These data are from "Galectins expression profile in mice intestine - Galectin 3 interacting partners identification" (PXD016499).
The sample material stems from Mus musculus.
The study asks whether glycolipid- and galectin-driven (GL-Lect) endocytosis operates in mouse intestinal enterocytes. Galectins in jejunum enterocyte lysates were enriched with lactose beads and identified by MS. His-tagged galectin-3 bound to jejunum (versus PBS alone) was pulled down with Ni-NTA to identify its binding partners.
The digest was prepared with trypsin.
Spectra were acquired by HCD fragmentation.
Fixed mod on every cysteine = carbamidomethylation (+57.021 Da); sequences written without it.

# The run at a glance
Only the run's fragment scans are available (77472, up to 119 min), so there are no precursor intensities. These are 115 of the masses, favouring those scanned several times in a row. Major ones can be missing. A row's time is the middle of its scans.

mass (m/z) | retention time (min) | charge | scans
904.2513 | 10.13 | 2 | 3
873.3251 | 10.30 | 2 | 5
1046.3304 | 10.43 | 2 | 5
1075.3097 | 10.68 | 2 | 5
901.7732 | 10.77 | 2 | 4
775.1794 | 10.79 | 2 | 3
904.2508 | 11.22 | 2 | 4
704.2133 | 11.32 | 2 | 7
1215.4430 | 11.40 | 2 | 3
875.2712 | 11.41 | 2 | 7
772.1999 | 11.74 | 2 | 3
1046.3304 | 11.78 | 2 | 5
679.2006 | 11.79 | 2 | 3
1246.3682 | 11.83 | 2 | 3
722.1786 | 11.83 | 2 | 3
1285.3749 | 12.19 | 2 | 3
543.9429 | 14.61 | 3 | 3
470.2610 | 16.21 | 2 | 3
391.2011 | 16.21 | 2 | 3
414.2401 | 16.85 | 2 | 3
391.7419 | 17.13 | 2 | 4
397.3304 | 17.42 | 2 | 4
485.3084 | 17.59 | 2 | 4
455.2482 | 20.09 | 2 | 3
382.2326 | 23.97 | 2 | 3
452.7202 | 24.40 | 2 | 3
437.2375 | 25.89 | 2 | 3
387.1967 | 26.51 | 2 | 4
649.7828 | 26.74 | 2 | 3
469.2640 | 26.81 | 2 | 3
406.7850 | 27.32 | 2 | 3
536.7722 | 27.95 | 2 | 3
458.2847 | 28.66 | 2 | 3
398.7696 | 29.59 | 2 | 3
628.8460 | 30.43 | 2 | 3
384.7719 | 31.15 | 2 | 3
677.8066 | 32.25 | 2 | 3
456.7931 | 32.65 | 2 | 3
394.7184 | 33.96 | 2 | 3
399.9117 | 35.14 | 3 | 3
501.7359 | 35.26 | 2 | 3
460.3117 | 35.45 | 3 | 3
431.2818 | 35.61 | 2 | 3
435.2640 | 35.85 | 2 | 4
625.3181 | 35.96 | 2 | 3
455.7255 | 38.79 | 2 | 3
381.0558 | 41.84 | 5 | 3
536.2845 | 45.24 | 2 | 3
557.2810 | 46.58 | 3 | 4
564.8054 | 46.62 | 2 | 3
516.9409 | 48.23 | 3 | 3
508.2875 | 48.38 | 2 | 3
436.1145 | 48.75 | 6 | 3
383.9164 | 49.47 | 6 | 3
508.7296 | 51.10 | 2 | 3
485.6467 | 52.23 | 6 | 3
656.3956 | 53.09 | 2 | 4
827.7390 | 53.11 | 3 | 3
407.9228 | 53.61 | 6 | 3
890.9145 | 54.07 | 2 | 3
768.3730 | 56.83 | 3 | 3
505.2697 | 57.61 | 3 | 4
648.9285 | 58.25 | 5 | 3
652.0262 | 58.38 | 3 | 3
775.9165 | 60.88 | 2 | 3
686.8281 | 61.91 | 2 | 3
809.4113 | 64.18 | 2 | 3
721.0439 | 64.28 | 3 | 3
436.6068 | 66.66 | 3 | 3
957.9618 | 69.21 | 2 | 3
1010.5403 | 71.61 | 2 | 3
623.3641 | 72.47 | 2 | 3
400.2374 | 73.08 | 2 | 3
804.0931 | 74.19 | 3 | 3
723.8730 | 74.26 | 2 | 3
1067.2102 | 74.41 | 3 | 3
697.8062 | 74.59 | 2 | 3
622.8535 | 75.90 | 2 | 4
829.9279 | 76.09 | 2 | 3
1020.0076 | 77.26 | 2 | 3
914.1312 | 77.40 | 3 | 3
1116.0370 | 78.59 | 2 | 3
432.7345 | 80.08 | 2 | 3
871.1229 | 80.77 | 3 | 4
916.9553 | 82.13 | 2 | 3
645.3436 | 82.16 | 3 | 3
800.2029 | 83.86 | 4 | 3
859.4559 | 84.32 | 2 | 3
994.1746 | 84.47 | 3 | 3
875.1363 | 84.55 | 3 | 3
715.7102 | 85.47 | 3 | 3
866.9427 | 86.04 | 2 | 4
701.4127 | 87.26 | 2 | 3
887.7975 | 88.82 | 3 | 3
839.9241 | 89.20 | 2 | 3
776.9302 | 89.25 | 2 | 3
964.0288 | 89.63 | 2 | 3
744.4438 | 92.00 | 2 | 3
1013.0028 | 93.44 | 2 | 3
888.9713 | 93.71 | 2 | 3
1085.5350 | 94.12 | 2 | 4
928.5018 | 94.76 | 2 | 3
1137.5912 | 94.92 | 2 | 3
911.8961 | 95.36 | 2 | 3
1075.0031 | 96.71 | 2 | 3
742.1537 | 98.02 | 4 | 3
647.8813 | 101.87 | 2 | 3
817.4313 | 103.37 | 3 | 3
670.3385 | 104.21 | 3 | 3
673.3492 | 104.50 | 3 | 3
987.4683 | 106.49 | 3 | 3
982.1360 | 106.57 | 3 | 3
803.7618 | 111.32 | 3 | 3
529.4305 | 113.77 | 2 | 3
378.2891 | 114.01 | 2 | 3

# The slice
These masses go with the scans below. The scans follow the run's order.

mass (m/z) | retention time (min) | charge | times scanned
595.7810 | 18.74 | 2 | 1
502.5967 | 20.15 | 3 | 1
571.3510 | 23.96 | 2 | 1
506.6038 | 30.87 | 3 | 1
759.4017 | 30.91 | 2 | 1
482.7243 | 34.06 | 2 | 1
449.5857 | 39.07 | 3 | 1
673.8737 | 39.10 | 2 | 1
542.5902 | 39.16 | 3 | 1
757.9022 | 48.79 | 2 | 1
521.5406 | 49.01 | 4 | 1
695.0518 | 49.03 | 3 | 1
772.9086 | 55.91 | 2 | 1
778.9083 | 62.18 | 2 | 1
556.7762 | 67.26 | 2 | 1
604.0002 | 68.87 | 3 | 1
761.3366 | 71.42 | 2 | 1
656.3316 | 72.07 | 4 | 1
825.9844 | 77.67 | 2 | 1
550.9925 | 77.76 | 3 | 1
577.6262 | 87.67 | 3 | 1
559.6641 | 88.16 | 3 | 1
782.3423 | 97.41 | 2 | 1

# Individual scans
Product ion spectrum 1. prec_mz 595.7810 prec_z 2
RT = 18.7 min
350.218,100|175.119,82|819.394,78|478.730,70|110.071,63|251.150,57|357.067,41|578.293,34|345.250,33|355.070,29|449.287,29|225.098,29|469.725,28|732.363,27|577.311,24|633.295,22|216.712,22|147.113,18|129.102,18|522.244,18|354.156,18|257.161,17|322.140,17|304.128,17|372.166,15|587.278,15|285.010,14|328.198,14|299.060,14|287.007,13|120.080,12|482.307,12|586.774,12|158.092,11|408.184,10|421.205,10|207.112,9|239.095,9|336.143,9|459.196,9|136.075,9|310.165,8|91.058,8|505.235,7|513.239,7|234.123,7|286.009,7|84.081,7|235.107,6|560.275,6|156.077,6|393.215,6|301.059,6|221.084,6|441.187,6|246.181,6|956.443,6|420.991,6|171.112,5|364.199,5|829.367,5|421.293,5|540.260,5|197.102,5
Best candidate: FSHSVQNSER
Reliability: confident
Assigned peaks: y1 at 175.12 | y4 at 505.24 | y5 at 633.30 | y6 at 732.36 | y7 at 819.39 | y8 at 956.44 | y8++ at 478.73 | y9++ at 522.24 | b2 at 235.11 | b3 at 372.17 | b4 at 459.20 | y1-NH3 at 158.09 | y8-H2O++ at 469.73 | y9-H2O++ at 513.24 | b3-H2O at 354.16 | b4-H2O at 441.19 | b5-H2O at 540.26 | a2 at 207.11 | parent-H2O++ at 586.77 | int(SH-CO) at 197.10 | int(SH) at 225.10 | Imm-H at 110.07 | Imm-F at 120.08 | parent-H2O++ 13C at 587.28

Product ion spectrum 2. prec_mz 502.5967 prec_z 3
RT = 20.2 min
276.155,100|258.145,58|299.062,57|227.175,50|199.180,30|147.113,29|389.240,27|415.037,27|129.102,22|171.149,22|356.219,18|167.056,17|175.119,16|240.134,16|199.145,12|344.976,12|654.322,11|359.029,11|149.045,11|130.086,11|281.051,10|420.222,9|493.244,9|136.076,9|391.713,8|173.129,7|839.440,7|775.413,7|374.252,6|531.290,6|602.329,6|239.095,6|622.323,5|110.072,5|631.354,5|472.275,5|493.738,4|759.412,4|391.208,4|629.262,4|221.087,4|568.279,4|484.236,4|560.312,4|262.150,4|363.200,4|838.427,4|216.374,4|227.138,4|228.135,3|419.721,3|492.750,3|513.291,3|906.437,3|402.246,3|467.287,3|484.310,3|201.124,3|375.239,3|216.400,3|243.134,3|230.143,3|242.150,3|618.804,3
Best candidate: VVATTQM[Oxidation]QAADARK
Reliability: confident
Assigned peaks: y1 at 147.11 | y3 at 374.25 | y5 at 560.31 | y6 at 631.35 | y7 at 759.41 | y8 at 906.44 | y10++ at 568.28 | y11++ at 618.80 | y12++ at 654.32 | b2 at 199.15 | b5 at 472.28 | y1-H2O at 129.10 | y1-NH3 at 130.09 | y12-CH4SO++ at 622.32 | a2 at 171.15

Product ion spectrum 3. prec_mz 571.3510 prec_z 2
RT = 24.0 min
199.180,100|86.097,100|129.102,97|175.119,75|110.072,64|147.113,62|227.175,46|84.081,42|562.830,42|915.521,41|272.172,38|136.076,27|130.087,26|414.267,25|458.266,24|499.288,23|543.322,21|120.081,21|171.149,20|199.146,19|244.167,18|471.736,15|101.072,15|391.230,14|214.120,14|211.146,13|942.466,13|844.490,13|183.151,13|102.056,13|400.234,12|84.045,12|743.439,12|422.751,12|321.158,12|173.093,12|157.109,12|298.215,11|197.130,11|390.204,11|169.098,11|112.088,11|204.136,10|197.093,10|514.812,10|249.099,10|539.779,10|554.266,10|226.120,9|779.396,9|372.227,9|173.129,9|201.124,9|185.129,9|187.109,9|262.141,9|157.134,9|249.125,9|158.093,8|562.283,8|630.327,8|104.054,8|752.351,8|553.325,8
Best candidate: LIATSNKPAVK
Reliability: confident
Assigned peaks: y1 at 147.11 | y4 at 414.27 | y7 at 743.44 | y7++ at 372.23 | y8 at 844.49 | y8++ at 422.75 | y9 at 915.52 | y9++ at 458.27 | y10++ at 514.81 | b2 at 227.18 | b3 at 298.22 | y1-H2O at 129.10 | y1-NH3 at 130.09 | a2 at 199.18 | parent-NH3++ at 562.83 | Imm-K-NH3 at 84.08 | Imm-L/I at 86.10

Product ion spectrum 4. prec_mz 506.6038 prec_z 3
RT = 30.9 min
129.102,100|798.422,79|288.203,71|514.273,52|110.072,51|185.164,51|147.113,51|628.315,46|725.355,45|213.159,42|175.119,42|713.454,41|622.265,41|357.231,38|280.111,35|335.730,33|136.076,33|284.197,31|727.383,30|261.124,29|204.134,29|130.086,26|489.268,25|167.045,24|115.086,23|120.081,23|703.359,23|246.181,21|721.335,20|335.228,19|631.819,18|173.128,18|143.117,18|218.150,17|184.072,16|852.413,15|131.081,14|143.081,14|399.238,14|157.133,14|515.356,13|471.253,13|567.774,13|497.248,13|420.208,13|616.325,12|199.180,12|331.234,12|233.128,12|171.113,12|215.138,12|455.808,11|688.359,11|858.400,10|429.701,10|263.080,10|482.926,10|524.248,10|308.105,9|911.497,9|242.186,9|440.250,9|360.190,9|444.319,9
Best candidate: AALKLYHVSDSEGK
Reliability: confident
Assigned peaks: y1 at 147.11 | y2 at 204.13 | y4 at 420.21 | y6 at 622.27 | y7 at 721.34 | y8 at 858.40 | y8++ at 429.70 | y10++ at 567.77 | y11++ at 631.82 | y12++ at 688.36 | y13+++ at 482.93 | b2 at 143.08 | b7++ at 399.24 | y1-H2O at 129.10 | y1-NH3 at 130.09 | a2 at 115.09 | Imm-H at 110.07 | Imm-Y at 136.08

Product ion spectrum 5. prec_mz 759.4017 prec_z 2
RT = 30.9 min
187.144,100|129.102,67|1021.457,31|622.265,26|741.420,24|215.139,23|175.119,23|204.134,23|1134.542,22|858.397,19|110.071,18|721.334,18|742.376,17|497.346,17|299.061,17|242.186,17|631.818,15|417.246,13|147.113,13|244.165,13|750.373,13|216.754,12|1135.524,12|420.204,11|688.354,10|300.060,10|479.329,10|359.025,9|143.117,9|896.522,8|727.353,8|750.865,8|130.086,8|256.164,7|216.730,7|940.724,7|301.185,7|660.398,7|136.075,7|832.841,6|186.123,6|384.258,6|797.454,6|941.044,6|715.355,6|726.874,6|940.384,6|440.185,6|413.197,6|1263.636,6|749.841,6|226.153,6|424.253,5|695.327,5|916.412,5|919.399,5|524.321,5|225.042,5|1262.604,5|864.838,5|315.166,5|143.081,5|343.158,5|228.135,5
Same neutral mass as scan 4, at another charge and at about the same time. Shared peaks include scan 4's y1, y2, y4, y6, y7, y8, y11++ and y12++.
Best candidate: AALKLYHVSDSEGK
Reliability: confident
Assigned peaks: y1 at 147.11 | y2 at 204.13 | y4 at 420.20 | y6 at 622.27 | y7 at 721.33 | y8 at 858.40 | y9 at 1021.46 | y10 at 1134.54 | y11++ at 631.82 | y12++ at 688.35 | b2 at 143.08 | b3 at 256.16 | b4 at 384.26 | b5 at 497.35 | b6 at 660.40 | b7 at 797.45 | b8 at 896.52 | y1-H2O at 129.10 | y1-NH3 at 130.09 | y2-H2O at 186.12 | y3-H2O at 315.17 | y13-NH3++ at 715.36 | b5-H2O at 479.33 | Imm-H at 110.07 | Imm-Y at 136.08

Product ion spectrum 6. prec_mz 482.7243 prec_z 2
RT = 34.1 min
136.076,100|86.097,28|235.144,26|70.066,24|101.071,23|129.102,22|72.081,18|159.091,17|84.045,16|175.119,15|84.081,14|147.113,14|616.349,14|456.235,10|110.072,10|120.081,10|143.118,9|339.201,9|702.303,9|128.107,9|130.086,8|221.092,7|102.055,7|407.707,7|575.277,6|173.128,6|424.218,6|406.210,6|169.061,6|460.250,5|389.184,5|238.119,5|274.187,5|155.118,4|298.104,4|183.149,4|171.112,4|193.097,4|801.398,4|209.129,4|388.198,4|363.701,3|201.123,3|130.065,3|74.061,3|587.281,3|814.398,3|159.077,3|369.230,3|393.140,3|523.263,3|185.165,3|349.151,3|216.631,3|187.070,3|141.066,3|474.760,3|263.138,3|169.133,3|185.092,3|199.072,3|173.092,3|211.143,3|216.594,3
Best candidate: YVDYGGYK
Reliability: confident
Assigned peaks: y1 at 147.11 | y4 at 424.22 | y5 at 587.28 | y6 at 702.30 | b2 at 263.14 | y1-H2O at 129.10 | y1-NH3 at 130.09 | y4-H2O at 406.21 | a2 at 235.14 | int(DYGG) at 393.14 | Imm-V at 72.08 | Imm-K-NH3 at 84.08 | Imm-Y at 136.08

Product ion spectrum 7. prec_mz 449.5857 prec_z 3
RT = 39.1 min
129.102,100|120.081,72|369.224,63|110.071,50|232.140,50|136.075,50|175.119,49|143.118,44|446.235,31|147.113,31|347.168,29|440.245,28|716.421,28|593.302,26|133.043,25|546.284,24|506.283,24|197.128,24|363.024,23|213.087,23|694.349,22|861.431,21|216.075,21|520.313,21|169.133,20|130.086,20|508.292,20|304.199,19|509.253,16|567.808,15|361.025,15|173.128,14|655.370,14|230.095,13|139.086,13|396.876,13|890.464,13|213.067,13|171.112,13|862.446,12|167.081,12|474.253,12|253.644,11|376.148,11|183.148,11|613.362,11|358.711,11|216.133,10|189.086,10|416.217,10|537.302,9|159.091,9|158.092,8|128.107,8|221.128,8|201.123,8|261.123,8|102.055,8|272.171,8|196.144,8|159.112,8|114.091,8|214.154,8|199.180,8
Best candidate: QLSKPVTFVDGR
Reliability: confident
Assigned peaks: y1 at 175.12 | y2 at 232.14 | y3 at 347.17 | y4 at 446.24 | y5 at 593.30 | y6 at 694.35 | y8 at 890.46 | y1-NH3 at 158.09 | b4-NH3 at 440.25 | b5-NH3 at 537.30 | a2 at 214.15 | Imm-F at 120.08

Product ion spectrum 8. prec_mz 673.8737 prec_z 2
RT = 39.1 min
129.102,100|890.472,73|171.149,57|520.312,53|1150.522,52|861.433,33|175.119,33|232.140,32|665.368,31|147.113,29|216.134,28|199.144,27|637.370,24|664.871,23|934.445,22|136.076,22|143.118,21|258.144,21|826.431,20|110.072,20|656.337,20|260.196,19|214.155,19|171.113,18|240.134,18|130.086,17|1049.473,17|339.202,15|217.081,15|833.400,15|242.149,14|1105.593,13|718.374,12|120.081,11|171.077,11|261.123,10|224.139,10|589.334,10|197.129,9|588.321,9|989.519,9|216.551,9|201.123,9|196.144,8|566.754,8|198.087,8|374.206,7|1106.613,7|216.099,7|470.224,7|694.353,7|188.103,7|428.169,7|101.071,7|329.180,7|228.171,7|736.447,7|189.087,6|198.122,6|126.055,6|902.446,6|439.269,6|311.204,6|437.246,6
Best candidate: AVSVKPEDPYLK picked at isotope +1
Reliability: fairly confident
Runners-up: QLSKPVTFVDGR (doubtful)
Assigned peaks, assuming the first: y1 at 147.11 | y2 at 260.20 | y4 at 520.31 | y7 at 861.43 | y10++ at 588.32 | b2 at 171.11 | b3 at 258.14 | b8 at 826.43 | y1-H2O at 129.10 | y1-NH3 at 130.09 | b3-H2O at 240.13 | b4-H2O at 339.20 | a2 at 143.12 | int(PYL) at 374.21 | int(KPED) at 470.22 | Imm-Y at 136.08
Probably co-isolated: VVTDTDETELAR, 2+, precursor 674.83. Ions: y1 at 175.12 | b2 at 199.14 | y5 at 589.33 | y6 at 718.37 | y7 at 833.40 | y8 at 934.45 | y9 at 1049.47 | y10 at 1150.52

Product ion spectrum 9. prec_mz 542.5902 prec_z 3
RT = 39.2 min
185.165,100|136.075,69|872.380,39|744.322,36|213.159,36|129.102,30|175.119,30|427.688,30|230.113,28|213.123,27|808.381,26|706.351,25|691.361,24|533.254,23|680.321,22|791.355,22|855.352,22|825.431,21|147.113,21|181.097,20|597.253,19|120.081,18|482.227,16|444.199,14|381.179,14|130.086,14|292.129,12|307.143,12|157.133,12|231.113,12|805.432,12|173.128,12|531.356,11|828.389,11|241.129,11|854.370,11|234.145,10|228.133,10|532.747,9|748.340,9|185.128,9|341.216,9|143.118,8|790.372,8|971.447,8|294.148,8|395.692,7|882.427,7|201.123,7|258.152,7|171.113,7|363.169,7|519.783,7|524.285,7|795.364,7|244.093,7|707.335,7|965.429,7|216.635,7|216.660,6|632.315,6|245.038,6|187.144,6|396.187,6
Best candidate: YQALGQCVYVHCK
Reliability: confident
Assigned peaks: y1 at 147.11 | y2 at 307.14 | y3 at 444.20 | y7 at 965.43 | b2 at 292.13 | b3 at 363.17 | y1-H2O at 129.10 | y1-NH3 at 130.09 | Imm-Y at 136.08
Probably co-isolated: LVQFDTSM[Oxidation]K, 2+, precursor 542.77. Ions: b2 at 213.16 | y2 at 294.15 | b3 at 341.22 | y3 at 381.18 | y4 at 482.23 | y5 at 597.25 | y6 at 744.32 | y7 at 872.38 | y8 at 971.45

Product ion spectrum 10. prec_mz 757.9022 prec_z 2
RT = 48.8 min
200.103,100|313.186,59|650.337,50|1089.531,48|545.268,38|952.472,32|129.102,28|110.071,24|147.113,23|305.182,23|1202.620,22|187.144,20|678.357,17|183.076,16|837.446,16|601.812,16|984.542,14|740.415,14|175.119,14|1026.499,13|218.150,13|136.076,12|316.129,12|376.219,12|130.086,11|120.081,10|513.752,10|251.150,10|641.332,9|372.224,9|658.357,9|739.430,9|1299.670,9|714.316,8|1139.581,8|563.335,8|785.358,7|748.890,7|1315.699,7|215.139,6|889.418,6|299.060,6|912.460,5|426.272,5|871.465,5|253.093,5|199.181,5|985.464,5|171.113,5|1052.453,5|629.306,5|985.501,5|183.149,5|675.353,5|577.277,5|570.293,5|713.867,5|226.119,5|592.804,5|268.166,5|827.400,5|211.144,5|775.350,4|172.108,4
Best candidate: AQIIHDSFNLASAK
Reliability: confident
Assigned peaks: y1 at 147.11 | y2 at 218.15 | y3 at 305.18 | y4 at 376.22 | y8 at 837.45 | y9 at 952.47 | y10 at 1089.53 | y10++ at 545.27 | y11 at 1202.62 | y11++ at 601.81 | y12 at 1315.70 | y12++ at 658.36 | b2 at 200.10 | b3 at 313.19 | b4 at 426.27 | b5 at 563.34 | b6 at 678.36 | b8 at 912.46 | b9 at 1026.50 | b9++ at 513.75 | b10 at 1139.58 | b10++ at 570.29 | y1-H2O at 129.10 | y1-NH3 at 130.09 | y11-H2O++ at 592.80 | y13-NH3++ at 713.87 | b2-NH3 at 183.08 | a2 at 172.11 | parent-H2O++ at 748.89 | int(IH) at 251.15 | int(HD) at 253.09 | Imm-H at 110.07 | Imm-F at 120.08

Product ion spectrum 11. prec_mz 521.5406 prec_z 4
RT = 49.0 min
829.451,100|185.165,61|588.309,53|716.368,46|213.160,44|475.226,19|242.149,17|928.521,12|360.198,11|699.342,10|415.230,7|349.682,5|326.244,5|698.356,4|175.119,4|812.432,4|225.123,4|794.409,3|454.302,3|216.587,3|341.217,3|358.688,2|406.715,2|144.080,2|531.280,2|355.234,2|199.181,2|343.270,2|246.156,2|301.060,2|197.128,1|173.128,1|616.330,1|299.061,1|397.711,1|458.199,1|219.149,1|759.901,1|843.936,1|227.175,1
Best candidate: ILAATIDNSRVVLEIDNAR
Reliability: fairly confident
Assigned peaks: y1 at 175.12 | y2 at 246.16 | y3 at 360.20 | y4 at 475.23 | y5 at 588.31 | b2 at 227.18 | y4-NH3 at 458.20 | y6-H2O at 699.34 | y7-H2O at 812.43 | y7-H2O++ at 406.72 | a2 at 199.18

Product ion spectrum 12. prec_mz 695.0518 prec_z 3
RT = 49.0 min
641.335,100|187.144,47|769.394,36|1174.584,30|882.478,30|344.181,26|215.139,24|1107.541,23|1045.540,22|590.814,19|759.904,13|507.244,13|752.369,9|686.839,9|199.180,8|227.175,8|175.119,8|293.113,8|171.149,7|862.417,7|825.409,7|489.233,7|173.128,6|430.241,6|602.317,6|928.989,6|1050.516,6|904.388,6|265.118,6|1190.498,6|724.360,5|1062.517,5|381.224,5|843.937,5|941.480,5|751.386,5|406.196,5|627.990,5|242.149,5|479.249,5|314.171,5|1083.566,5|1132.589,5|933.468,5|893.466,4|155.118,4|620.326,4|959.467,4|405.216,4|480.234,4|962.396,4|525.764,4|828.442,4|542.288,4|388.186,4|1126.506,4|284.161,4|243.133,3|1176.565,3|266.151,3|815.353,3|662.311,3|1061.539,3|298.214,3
Best candidate: ILAVNNNIVAHEDHAVVVR
Reliability: fairly confident
Assigned peaks: y1 at 175.12 | y9 at 1061.54 | y10 at 1132.59 | y15++ at 843.94 | y16++ at 893.47 | y17++ at 928.99 | b2 at 227.18 | b3 at 298.21 | a2 at 199.18
Probably co-isolated: TIEYLQPNPASR, 2+, precursor 694.86. Ions: b2 at 215.14 | b3 at 344.18 | y4 at 430.24 | b4 at 507.24 | b5 at 620.33 | y6 at 641.34 | y7 at 769.39 | y8 at 882.48 | y9 at 1045.54 | y10 at 1174.58

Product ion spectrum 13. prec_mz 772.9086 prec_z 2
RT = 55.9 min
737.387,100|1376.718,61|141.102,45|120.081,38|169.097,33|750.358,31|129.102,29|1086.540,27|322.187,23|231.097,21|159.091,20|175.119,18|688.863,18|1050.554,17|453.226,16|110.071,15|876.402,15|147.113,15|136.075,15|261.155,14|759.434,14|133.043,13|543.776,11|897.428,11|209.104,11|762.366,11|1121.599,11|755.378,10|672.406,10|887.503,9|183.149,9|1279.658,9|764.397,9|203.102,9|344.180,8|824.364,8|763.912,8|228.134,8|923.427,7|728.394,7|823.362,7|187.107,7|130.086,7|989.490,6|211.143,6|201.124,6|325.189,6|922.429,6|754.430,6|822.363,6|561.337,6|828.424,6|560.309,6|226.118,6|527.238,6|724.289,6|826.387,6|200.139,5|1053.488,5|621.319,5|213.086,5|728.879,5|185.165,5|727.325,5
Best candidate: APPGTAYQSPLSLSR
Reliability: confident
Assigned peaks: y1 at 175.12 | y6 at 672.41 | y7 at 759.43 | y8 at 887.50 | y9 at 1050.55 | y10 at 1121.60 | y12 at 1279.66 | y13 at 1376.72 | y13++ at 688.86 | y14++ at 737.39 | b2 at 169.10 | y14-NH3++ at 728.88 | a2 at 141.10 | parent-H2O++ at 763.91 | parent-NH3++ at 764.40 | int(PL-CO) at 183.15 | int(LS) at 201.12 | int(PL) at 211.14 | Imm-Y at 136.08

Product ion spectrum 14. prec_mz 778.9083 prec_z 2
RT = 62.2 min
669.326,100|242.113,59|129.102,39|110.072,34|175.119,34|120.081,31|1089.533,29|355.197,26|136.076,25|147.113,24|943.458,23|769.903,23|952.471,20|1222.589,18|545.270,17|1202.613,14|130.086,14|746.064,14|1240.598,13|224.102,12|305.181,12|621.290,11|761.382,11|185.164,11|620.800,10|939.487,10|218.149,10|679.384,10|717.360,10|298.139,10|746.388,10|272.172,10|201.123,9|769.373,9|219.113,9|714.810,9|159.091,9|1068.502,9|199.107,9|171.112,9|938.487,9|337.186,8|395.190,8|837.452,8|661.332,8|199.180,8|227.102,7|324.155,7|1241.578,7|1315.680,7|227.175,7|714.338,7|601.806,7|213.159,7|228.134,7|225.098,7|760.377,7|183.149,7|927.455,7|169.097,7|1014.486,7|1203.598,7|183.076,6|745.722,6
Relative to scan 10, the neutral mass is about 42.01 Da heavier. The peaks in common include that scan's y3, y8, y9, y10, y10++, y11, y11++ and y12. Shifted by that mass: that scan's b2 to 242.11, b3 to 355.20, b9 to 1068.50.
Best candidate: [Acetyl]-AQIIHDSFNLASAK
Reliability: fairly confident
Assigned peaks: y1 at 147.11 | y2 at 218.15 | y3 at 305.18 | y8 at 837.45 | y9 at 952.47 | y10 at 1089.53 | y10++ at 545.27 | y11 at 1202.61 | y11++ at 601.81 | y12 at 1315.68 | b2 at 242.11 | b3 at 355.20 | b9 at 1068.50 | y1-H2O at 129.10 | y1-NH3 at 130.09 | y2-NH3 at 201.12 | b2-H2O at 224.10 | b3-H2O at 337.19 | b12-H2O++ at 661.33 | parent-H2O++ at 769.90 | int(II-CO) at 199.18 | int(II) at 227.18 | int(NL) at 228.13 | Imm-H at 110.07 | Imm-F at 120.08

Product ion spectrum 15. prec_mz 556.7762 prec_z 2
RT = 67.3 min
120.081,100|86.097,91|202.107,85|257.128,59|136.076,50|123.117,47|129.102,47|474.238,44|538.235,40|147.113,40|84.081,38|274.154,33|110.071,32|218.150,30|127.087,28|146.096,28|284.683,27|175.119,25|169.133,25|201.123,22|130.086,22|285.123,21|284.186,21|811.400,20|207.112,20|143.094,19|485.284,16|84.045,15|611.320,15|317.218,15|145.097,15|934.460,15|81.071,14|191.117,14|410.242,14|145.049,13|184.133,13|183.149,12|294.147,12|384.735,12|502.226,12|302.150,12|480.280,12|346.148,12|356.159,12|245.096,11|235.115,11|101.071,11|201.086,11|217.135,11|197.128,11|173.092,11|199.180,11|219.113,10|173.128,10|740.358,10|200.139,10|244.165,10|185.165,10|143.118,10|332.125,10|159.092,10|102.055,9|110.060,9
Best candidate: [Delta:H(2)C(2)]-QFAEMYVAK
Reliability: leaning
Assigned peaks: y1 at 147.11 | y2 at 218.15 | y3 at 317.22 | y4 at 480.28 | y5 at 611.32 | y6 at 740.36 | y7 at 811.40 | b2 at 302.15 | b4 at 502.23 | y1-H2O at 129.10 | y1-NH3 at 130.09 | y2-H2O at 200.14 | y2-NH3 at 201.12 | b2-NH3 at 285.12 | b3-NH3 at 356.16 | a1 at 127.09 | a2 at 274.15 | int(AEM) at 332.13 | Imm-E-H2O at 84.05 | Imm-K-NH3 at 84.08 | Imm-Q at 101.07 | Imm-E at 102.06 | Imm-F at 120.08 | Imm-Y at 136.08

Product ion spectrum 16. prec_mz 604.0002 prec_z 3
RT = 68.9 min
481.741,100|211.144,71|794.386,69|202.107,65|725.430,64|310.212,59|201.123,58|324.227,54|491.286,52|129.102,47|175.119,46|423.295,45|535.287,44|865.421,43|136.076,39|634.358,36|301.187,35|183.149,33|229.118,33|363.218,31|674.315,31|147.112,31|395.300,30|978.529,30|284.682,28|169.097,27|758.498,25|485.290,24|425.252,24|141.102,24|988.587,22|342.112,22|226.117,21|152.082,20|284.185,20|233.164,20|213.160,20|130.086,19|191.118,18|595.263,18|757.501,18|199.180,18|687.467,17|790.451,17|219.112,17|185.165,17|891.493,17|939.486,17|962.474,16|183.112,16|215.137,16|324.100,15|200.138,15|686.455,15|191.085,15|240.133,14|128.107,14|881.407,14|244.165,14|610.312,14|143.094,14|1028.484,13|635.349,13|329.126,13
Best candidate: M[Oxidation]ALDNLLANLPQAKPGK
Reliability: fairly confident
Assigned peaks: y1 at 147.11 | y3 at 301.19 | y7 at 725.43 | y7++ at 363.22 | b6 at 674.32 | y1-H2O at 129.10 | y1-NH3 at 130.09 | a2 at 191.09

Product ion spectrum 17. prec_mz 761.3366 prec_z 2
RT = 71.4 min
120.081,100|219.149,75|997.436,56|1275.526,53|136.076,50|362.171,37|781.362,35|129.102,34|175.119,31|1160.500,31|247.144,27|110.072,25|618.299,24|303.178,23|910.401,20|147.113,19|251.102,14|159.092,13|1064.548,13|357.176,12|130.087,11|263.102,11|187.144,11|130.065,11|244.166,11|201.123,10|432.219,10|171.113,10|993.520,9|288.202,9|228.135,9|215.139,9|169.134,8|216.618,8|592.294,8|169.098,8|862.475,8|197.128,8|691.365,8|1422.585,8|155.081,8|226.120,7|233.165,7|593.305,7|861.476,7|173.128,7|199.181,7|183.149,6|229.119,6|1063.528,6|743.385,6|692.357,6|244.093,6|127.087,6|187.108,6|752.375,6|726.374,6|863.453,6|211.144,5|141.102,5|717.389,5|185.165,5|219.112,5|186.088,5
Best candidate: VFDYSEYWEGAR
Reliability: confident
Assigned peaks: y1 at 175.12 | y3 at 303.18 | y4 at 432.22 | y5 at 618.30 | y6 at 781.36 | y7 at 910.40 | y8 at 997.44 | y9 at 1160.50 | y10 at 1275.53 | y11 at 1422.59 | b2 at 247.14 | b3 at 362.17 | a2 at 219.15 | int(YS) at 251.10 | int(FD) at 263.10 | Imm-F at 120.08 | Imm-Y at 136.08 | Imm-W at 159.09

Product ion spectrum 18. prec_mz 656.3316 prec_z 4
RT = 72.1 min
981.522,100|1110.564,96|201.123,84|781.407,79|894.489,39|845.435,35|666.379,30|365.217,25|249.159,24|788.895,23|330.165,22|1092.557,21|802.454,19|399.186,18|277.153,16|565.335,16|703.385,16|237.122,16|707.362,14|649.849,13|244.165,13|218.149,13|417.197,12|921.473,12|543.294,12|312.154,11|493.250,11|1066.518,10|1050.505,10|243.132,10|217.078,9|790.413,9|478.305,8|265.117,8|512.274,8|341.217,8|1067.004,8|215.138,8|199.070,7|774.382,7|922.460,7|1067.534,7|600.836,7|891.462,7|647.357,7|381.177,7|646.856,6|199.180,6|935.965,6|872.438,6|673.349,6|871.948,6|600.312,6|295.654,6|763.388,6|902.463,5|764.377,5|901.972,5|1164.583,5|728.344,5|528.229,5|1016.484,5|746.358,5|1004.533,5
Best candidate: TYIITCQYDVLRDDGLMYVKR
Reliability: fairly confident
Assigned peaks: y4 at 565.34 | y8 at 981.52 | y13++ at 790.41 | y14++ at 871.95 | y15++ at 935.97 | y17++ at 1066.52 | b2 at 265.12 | y13-H2O++ at 781.41 | a2 at 237.12
Probably co-isolated: SLESLDTSLFAK, 2+, precursor 655.85. Ions: b2 at 201.12 | y2 at 218.15 | b3 at 330.17 | y3 at 365.22 | b4 at 417.20 | y6 at 666.38 | b7 at 746.36 | y8 at 894.49 | y10 at 1110.56

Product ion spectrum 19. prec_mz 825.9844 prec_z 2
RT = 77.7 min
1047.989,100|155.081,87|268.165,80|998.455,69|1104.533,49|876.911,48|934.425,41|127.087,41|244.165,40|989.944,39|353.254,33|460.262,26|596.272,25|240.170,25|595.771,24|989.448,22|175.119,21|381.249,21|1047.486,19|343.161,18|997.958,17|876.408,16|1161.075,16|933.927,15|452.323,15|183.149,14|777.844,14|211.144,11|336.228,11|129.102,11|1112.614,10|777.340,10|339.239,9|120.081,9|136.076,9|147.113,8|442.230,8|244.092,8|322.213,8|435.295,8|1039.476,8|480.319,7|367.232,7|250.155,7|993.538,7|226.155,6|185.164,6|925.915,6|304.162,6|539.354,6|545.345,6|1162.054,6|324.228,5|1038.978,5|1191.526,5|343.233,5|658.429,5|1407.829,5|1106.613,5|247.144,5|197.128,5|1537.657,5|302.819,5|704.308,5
Best candidate: KGIFVIGFSYPVVPK
Reliability: fairly confident
Assigned peaks: y1 at 147.11 | y2 at 244.17 | y3 at 343.23 | y5 at 539.35 | y9 at 993.54 | y10 at 1106.61 | b5 at 545.35 | b6 at 658.43 | b10 at 1112.61 | y1-H2O at 129.10 | y2-H2O at 226.16 | Imm-F at 120.08 | Imm-Y at 136.08

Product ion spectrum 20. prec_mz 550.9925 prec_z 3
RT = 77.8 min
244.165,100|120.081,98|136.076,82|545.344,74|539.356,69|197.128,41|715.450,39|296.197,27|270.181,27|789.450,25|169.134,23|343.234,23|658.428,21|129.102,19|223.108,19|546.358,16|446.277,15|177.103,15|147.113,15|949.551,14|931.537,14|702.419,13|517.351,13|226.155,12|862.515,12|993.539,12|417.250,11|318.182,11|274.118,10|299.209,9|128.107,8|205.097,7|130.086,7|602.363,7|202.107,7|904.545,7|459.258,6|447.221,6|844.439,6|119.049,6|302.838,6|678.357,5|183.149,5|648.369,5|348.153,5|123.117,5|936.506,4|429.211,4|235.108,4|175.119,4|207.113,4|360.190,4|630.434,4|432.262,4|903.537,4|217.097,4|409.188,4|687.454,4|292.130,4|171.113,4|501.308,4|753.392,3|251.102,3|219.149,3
The same neutral mass as scan 19, in a different charge state and at about the same time. The peaks in common include scan 19's b5, b6, y1, y2, y3, y5 and y9.
Best candidate: KGIFVIGFSYPVVPK
Reliability: confident
Assigned peaks: y1 at 147.11 | y2 at 244.17 | y3 at 343.23 | y5 at 539.36 | y5++ at 270.18 | y6 at 702.42 | y7 at 789.45 | y9 at 993.54 | b3 at 299.21 | b4 at 446.28 | b5 at 545.34 | b6 at 658.43 | b7 at 715.45 | b8 at 862.52 | b9 at 949.55 | y1-H2O at 129.10 | y1-NH3 at 130.09 | y2-H2O at 226.16 | b9-H2O at 931.54 | a5 at 517.35 | a6 at 630.43 | a7 at 687.45 | int(PV-CO) at 169.13 | int(GI) at 171.11 | int(GF-CO) at 177.10 | int(PV) at 197.13 | int(GF) at 205.10 | int(FS-CO) at 207.11 | int(FS-H2O) at 217.10 | int(SY-CO) at 223.11 | int(FS) at 235.11 | int(SY) at 251.10 | int(GFS-H2O) at 274.12 | int(GFS) at 292.13 | int(PVV) at 296.20 | int(GIF) at 318.18 | int(SYP) at 348.15 | int(YPV) at 360.19 | int(GIFV) at 417.25 | int(SYPV) at 447.22 | int(YPVV) at 459.26 | Imm-F at 120.08 | Imm-Y at 136.08

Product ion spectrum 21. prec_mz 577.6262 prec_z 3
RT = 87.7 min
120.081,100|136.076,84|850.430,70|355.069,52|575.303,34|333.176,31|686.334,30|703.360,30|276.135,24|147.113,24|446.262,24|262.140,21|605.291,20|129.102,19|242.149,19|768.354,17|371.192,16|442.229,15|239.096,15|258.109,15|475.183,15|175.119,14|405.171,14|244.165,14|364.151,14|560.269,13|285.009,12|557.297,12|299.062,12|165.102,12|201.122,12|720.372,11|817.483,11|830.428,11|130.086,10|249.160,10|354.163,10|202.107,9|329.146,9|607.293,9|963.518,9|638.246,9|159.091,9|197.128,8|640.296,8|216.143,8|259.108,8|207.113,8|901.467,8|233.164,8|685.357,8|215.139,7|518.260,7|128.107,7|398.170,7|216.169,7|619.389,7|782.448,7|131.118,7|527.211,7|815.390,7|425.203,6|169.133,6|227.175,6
Best candidate: LQEAYYIFQELADK
Reliability: confident
Assigned peaks: y1 at 147.11 | y2 at 262.14 | y3 at 333.18 | y4 at 446.26 | y5 at 575.30 | y6 at 703.36 | y7 at 850.43 | y8 at 963.52 | b2 at 242.15 | b3 at 371.19 | b4 at 442.23 | b5 at 605.29 | b6 at 768.35 | y1-H2O at 129.10 | y1-NH3 at 130.09 | y5-H2O at 557.30 | y6-H2O at 685.36 | y6-NH3 at 686.33 | b3-NH3 at 354.16 | b4-NH3 at 425.20 | int(QE) at 258.11 | int(FQ) at 276.14 | int(QEA) at 329.15 | int(EAY) at 364.15 | int(AYY) at 398.17 | int(IFQE) at 518.26 | int(EAYY) at 527.21 | Imm-F at 120.08 | Imm-Y at 136.08

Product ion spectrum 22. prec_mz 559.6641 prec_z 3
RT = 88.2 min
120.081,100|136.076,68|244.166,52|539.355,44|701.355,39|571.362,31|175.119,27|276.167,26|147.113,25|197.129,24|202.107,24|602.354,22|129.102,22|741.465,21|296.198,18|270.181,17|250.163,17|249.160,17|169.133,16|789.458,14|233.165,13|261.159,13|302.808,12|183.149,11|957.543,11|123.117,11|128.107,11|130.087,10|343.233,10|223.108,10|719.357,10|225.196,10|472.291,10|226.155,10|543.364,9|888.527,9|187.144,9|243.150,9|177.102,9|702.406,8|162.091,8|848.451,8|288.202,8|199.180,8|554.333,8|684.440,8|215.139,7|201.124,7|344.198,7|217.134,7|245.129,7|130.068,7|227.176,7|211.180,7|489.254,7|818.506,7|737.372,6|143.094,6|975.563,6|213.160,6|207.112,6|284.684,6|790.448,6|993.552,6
Best candidate: [Delta:H(2)C(2)]-KGIFVIGFSYPVVPK
Reliability: tentative
Assigned peaks: y1 at 147.11 | y2 at 244.17 | y3 at 343.23 | y5 at 539.36 | y5++ at 270.18 | y7 at 789.46 | y9 at 993.55 | b4 at 472.29 | b5 at 571.36 | b6 at 684.44 | b7 at 741.47 | b8 at 888.53 | b9 at 975.56 | y1-H2O at 129.10 | y1-NH3 at 130.09 | y2-H2O at 226.16 | b5-NH3 at 554.33 | b9-H2O at 957.54 | a5 at 543.36 | int(PV-CO) at 169.13 | int(PV) at 197.13 | int(VI) at 213.16 | int(IF-CO) at 233.17 | int(IF) at 261.16 | int(PVV) at 296.20 | Imm-F at 120.08 | Imm-Y at 136.08

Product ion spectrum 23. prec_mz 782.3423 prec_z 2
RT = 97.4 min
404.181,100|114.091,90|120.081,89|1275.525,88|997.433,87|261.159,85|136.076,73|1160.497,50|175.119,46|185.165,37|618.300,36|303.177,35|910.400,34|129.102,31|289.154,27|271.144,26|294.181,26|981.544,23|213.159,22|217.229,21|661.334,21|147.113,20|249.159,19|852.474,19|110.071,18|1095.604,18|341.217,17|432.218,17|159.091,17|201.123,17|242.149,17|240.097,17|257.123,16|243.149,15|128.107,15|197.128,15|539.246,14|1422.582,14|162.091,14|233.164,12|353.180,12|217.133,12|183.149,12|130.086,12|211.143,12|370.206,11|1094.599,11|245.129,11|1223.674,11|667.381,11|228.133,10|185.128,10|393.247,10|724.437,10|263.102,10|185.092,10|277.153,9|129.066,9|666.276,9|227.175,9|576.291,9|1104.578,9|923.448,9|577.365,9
Relative to scan 17, this peptide measures about 42.01 Da heavier. Recurring here: that scan's y3, y4, y5, y7, y8, y9, y10 and y11. Shifted by that mass: that scan's b2 to 289.15, b3 to 404.18.
Best candidate: [Acetyl]-VFDYSEYWEGAR
Reliability: fairly confident
Assigned peaks: y1 at 175.12 | y3 at 303.18 | y4 at 432.22 | y5 at 618.30 | y7 at 910.40 | y8 at 997.43 | y9 at 1160.50 | y10 at 1275.53 | y11 at 1422.58 | b2 at 289.15 | b3 at 404.18 | b2-H2O at 271.14 | a1 at 114.09 | a2 at 261.16 | int(GA) at 129.07 | int(FD) at 263.10 | Imm-F at 120.08 | Imm-Y at 136.08 | Imm-W at 159.09

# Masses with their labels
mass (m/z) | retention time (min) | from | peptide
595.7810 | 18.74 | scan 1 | FSHSVQNSER
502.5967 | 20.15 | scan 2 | VVATTQM[Oxidation]QAADARK
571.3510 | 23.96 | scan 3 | LIATSNKPAVK
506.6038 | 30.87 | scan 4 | AALKLYHVSDSEGK
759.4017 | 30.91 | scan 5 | AALKLYHVSDSEGK
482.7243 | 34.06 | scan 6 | YVDYGGYK
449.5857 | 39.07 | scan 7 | QLSKPVTFVDGR
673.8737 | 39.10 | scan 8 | AVSVKPEDPYLK picked at isotope +1
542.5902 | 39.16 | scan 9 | YQALGQCVYVHCK
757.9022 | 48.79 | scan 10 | AQIIHDSFNLASAK
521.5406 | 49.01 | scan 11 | ILAATIDNSRVVLEIDNAR
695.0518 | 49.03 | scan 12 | ILAVNNNIVAHEDHAVVVR
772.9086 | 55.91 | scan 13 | APPGTAYQSPLSLSR
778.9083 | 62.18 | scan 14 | [Acetyl]-AQIIHDSFNLASAK
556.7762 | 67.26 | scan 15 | [Delta:H(2)C(2)]-QFAEMYVAK (uncertain)
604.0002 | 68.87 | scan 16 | M[Oxidation]ALDNLLANLPQAKPGK
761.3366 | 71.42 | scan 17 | VFDYSEYWEGAR
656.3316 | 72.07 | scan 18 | TYIITCQYDVLRDDGLMYVKR
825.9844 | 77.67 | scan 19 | KGIFVIGFSYPVVPK
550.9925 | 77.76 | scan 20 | KGIFVIGFSYPVVPK
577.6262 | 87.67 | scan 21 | LQEAYYIFQELADK
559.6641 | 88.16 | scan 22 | [Delta:H(2)C(2)]-KGIFVIGFSYPVVPK (only a guess)
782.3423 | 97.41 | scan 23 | [Acetyl]-VFDYSEYWEGAR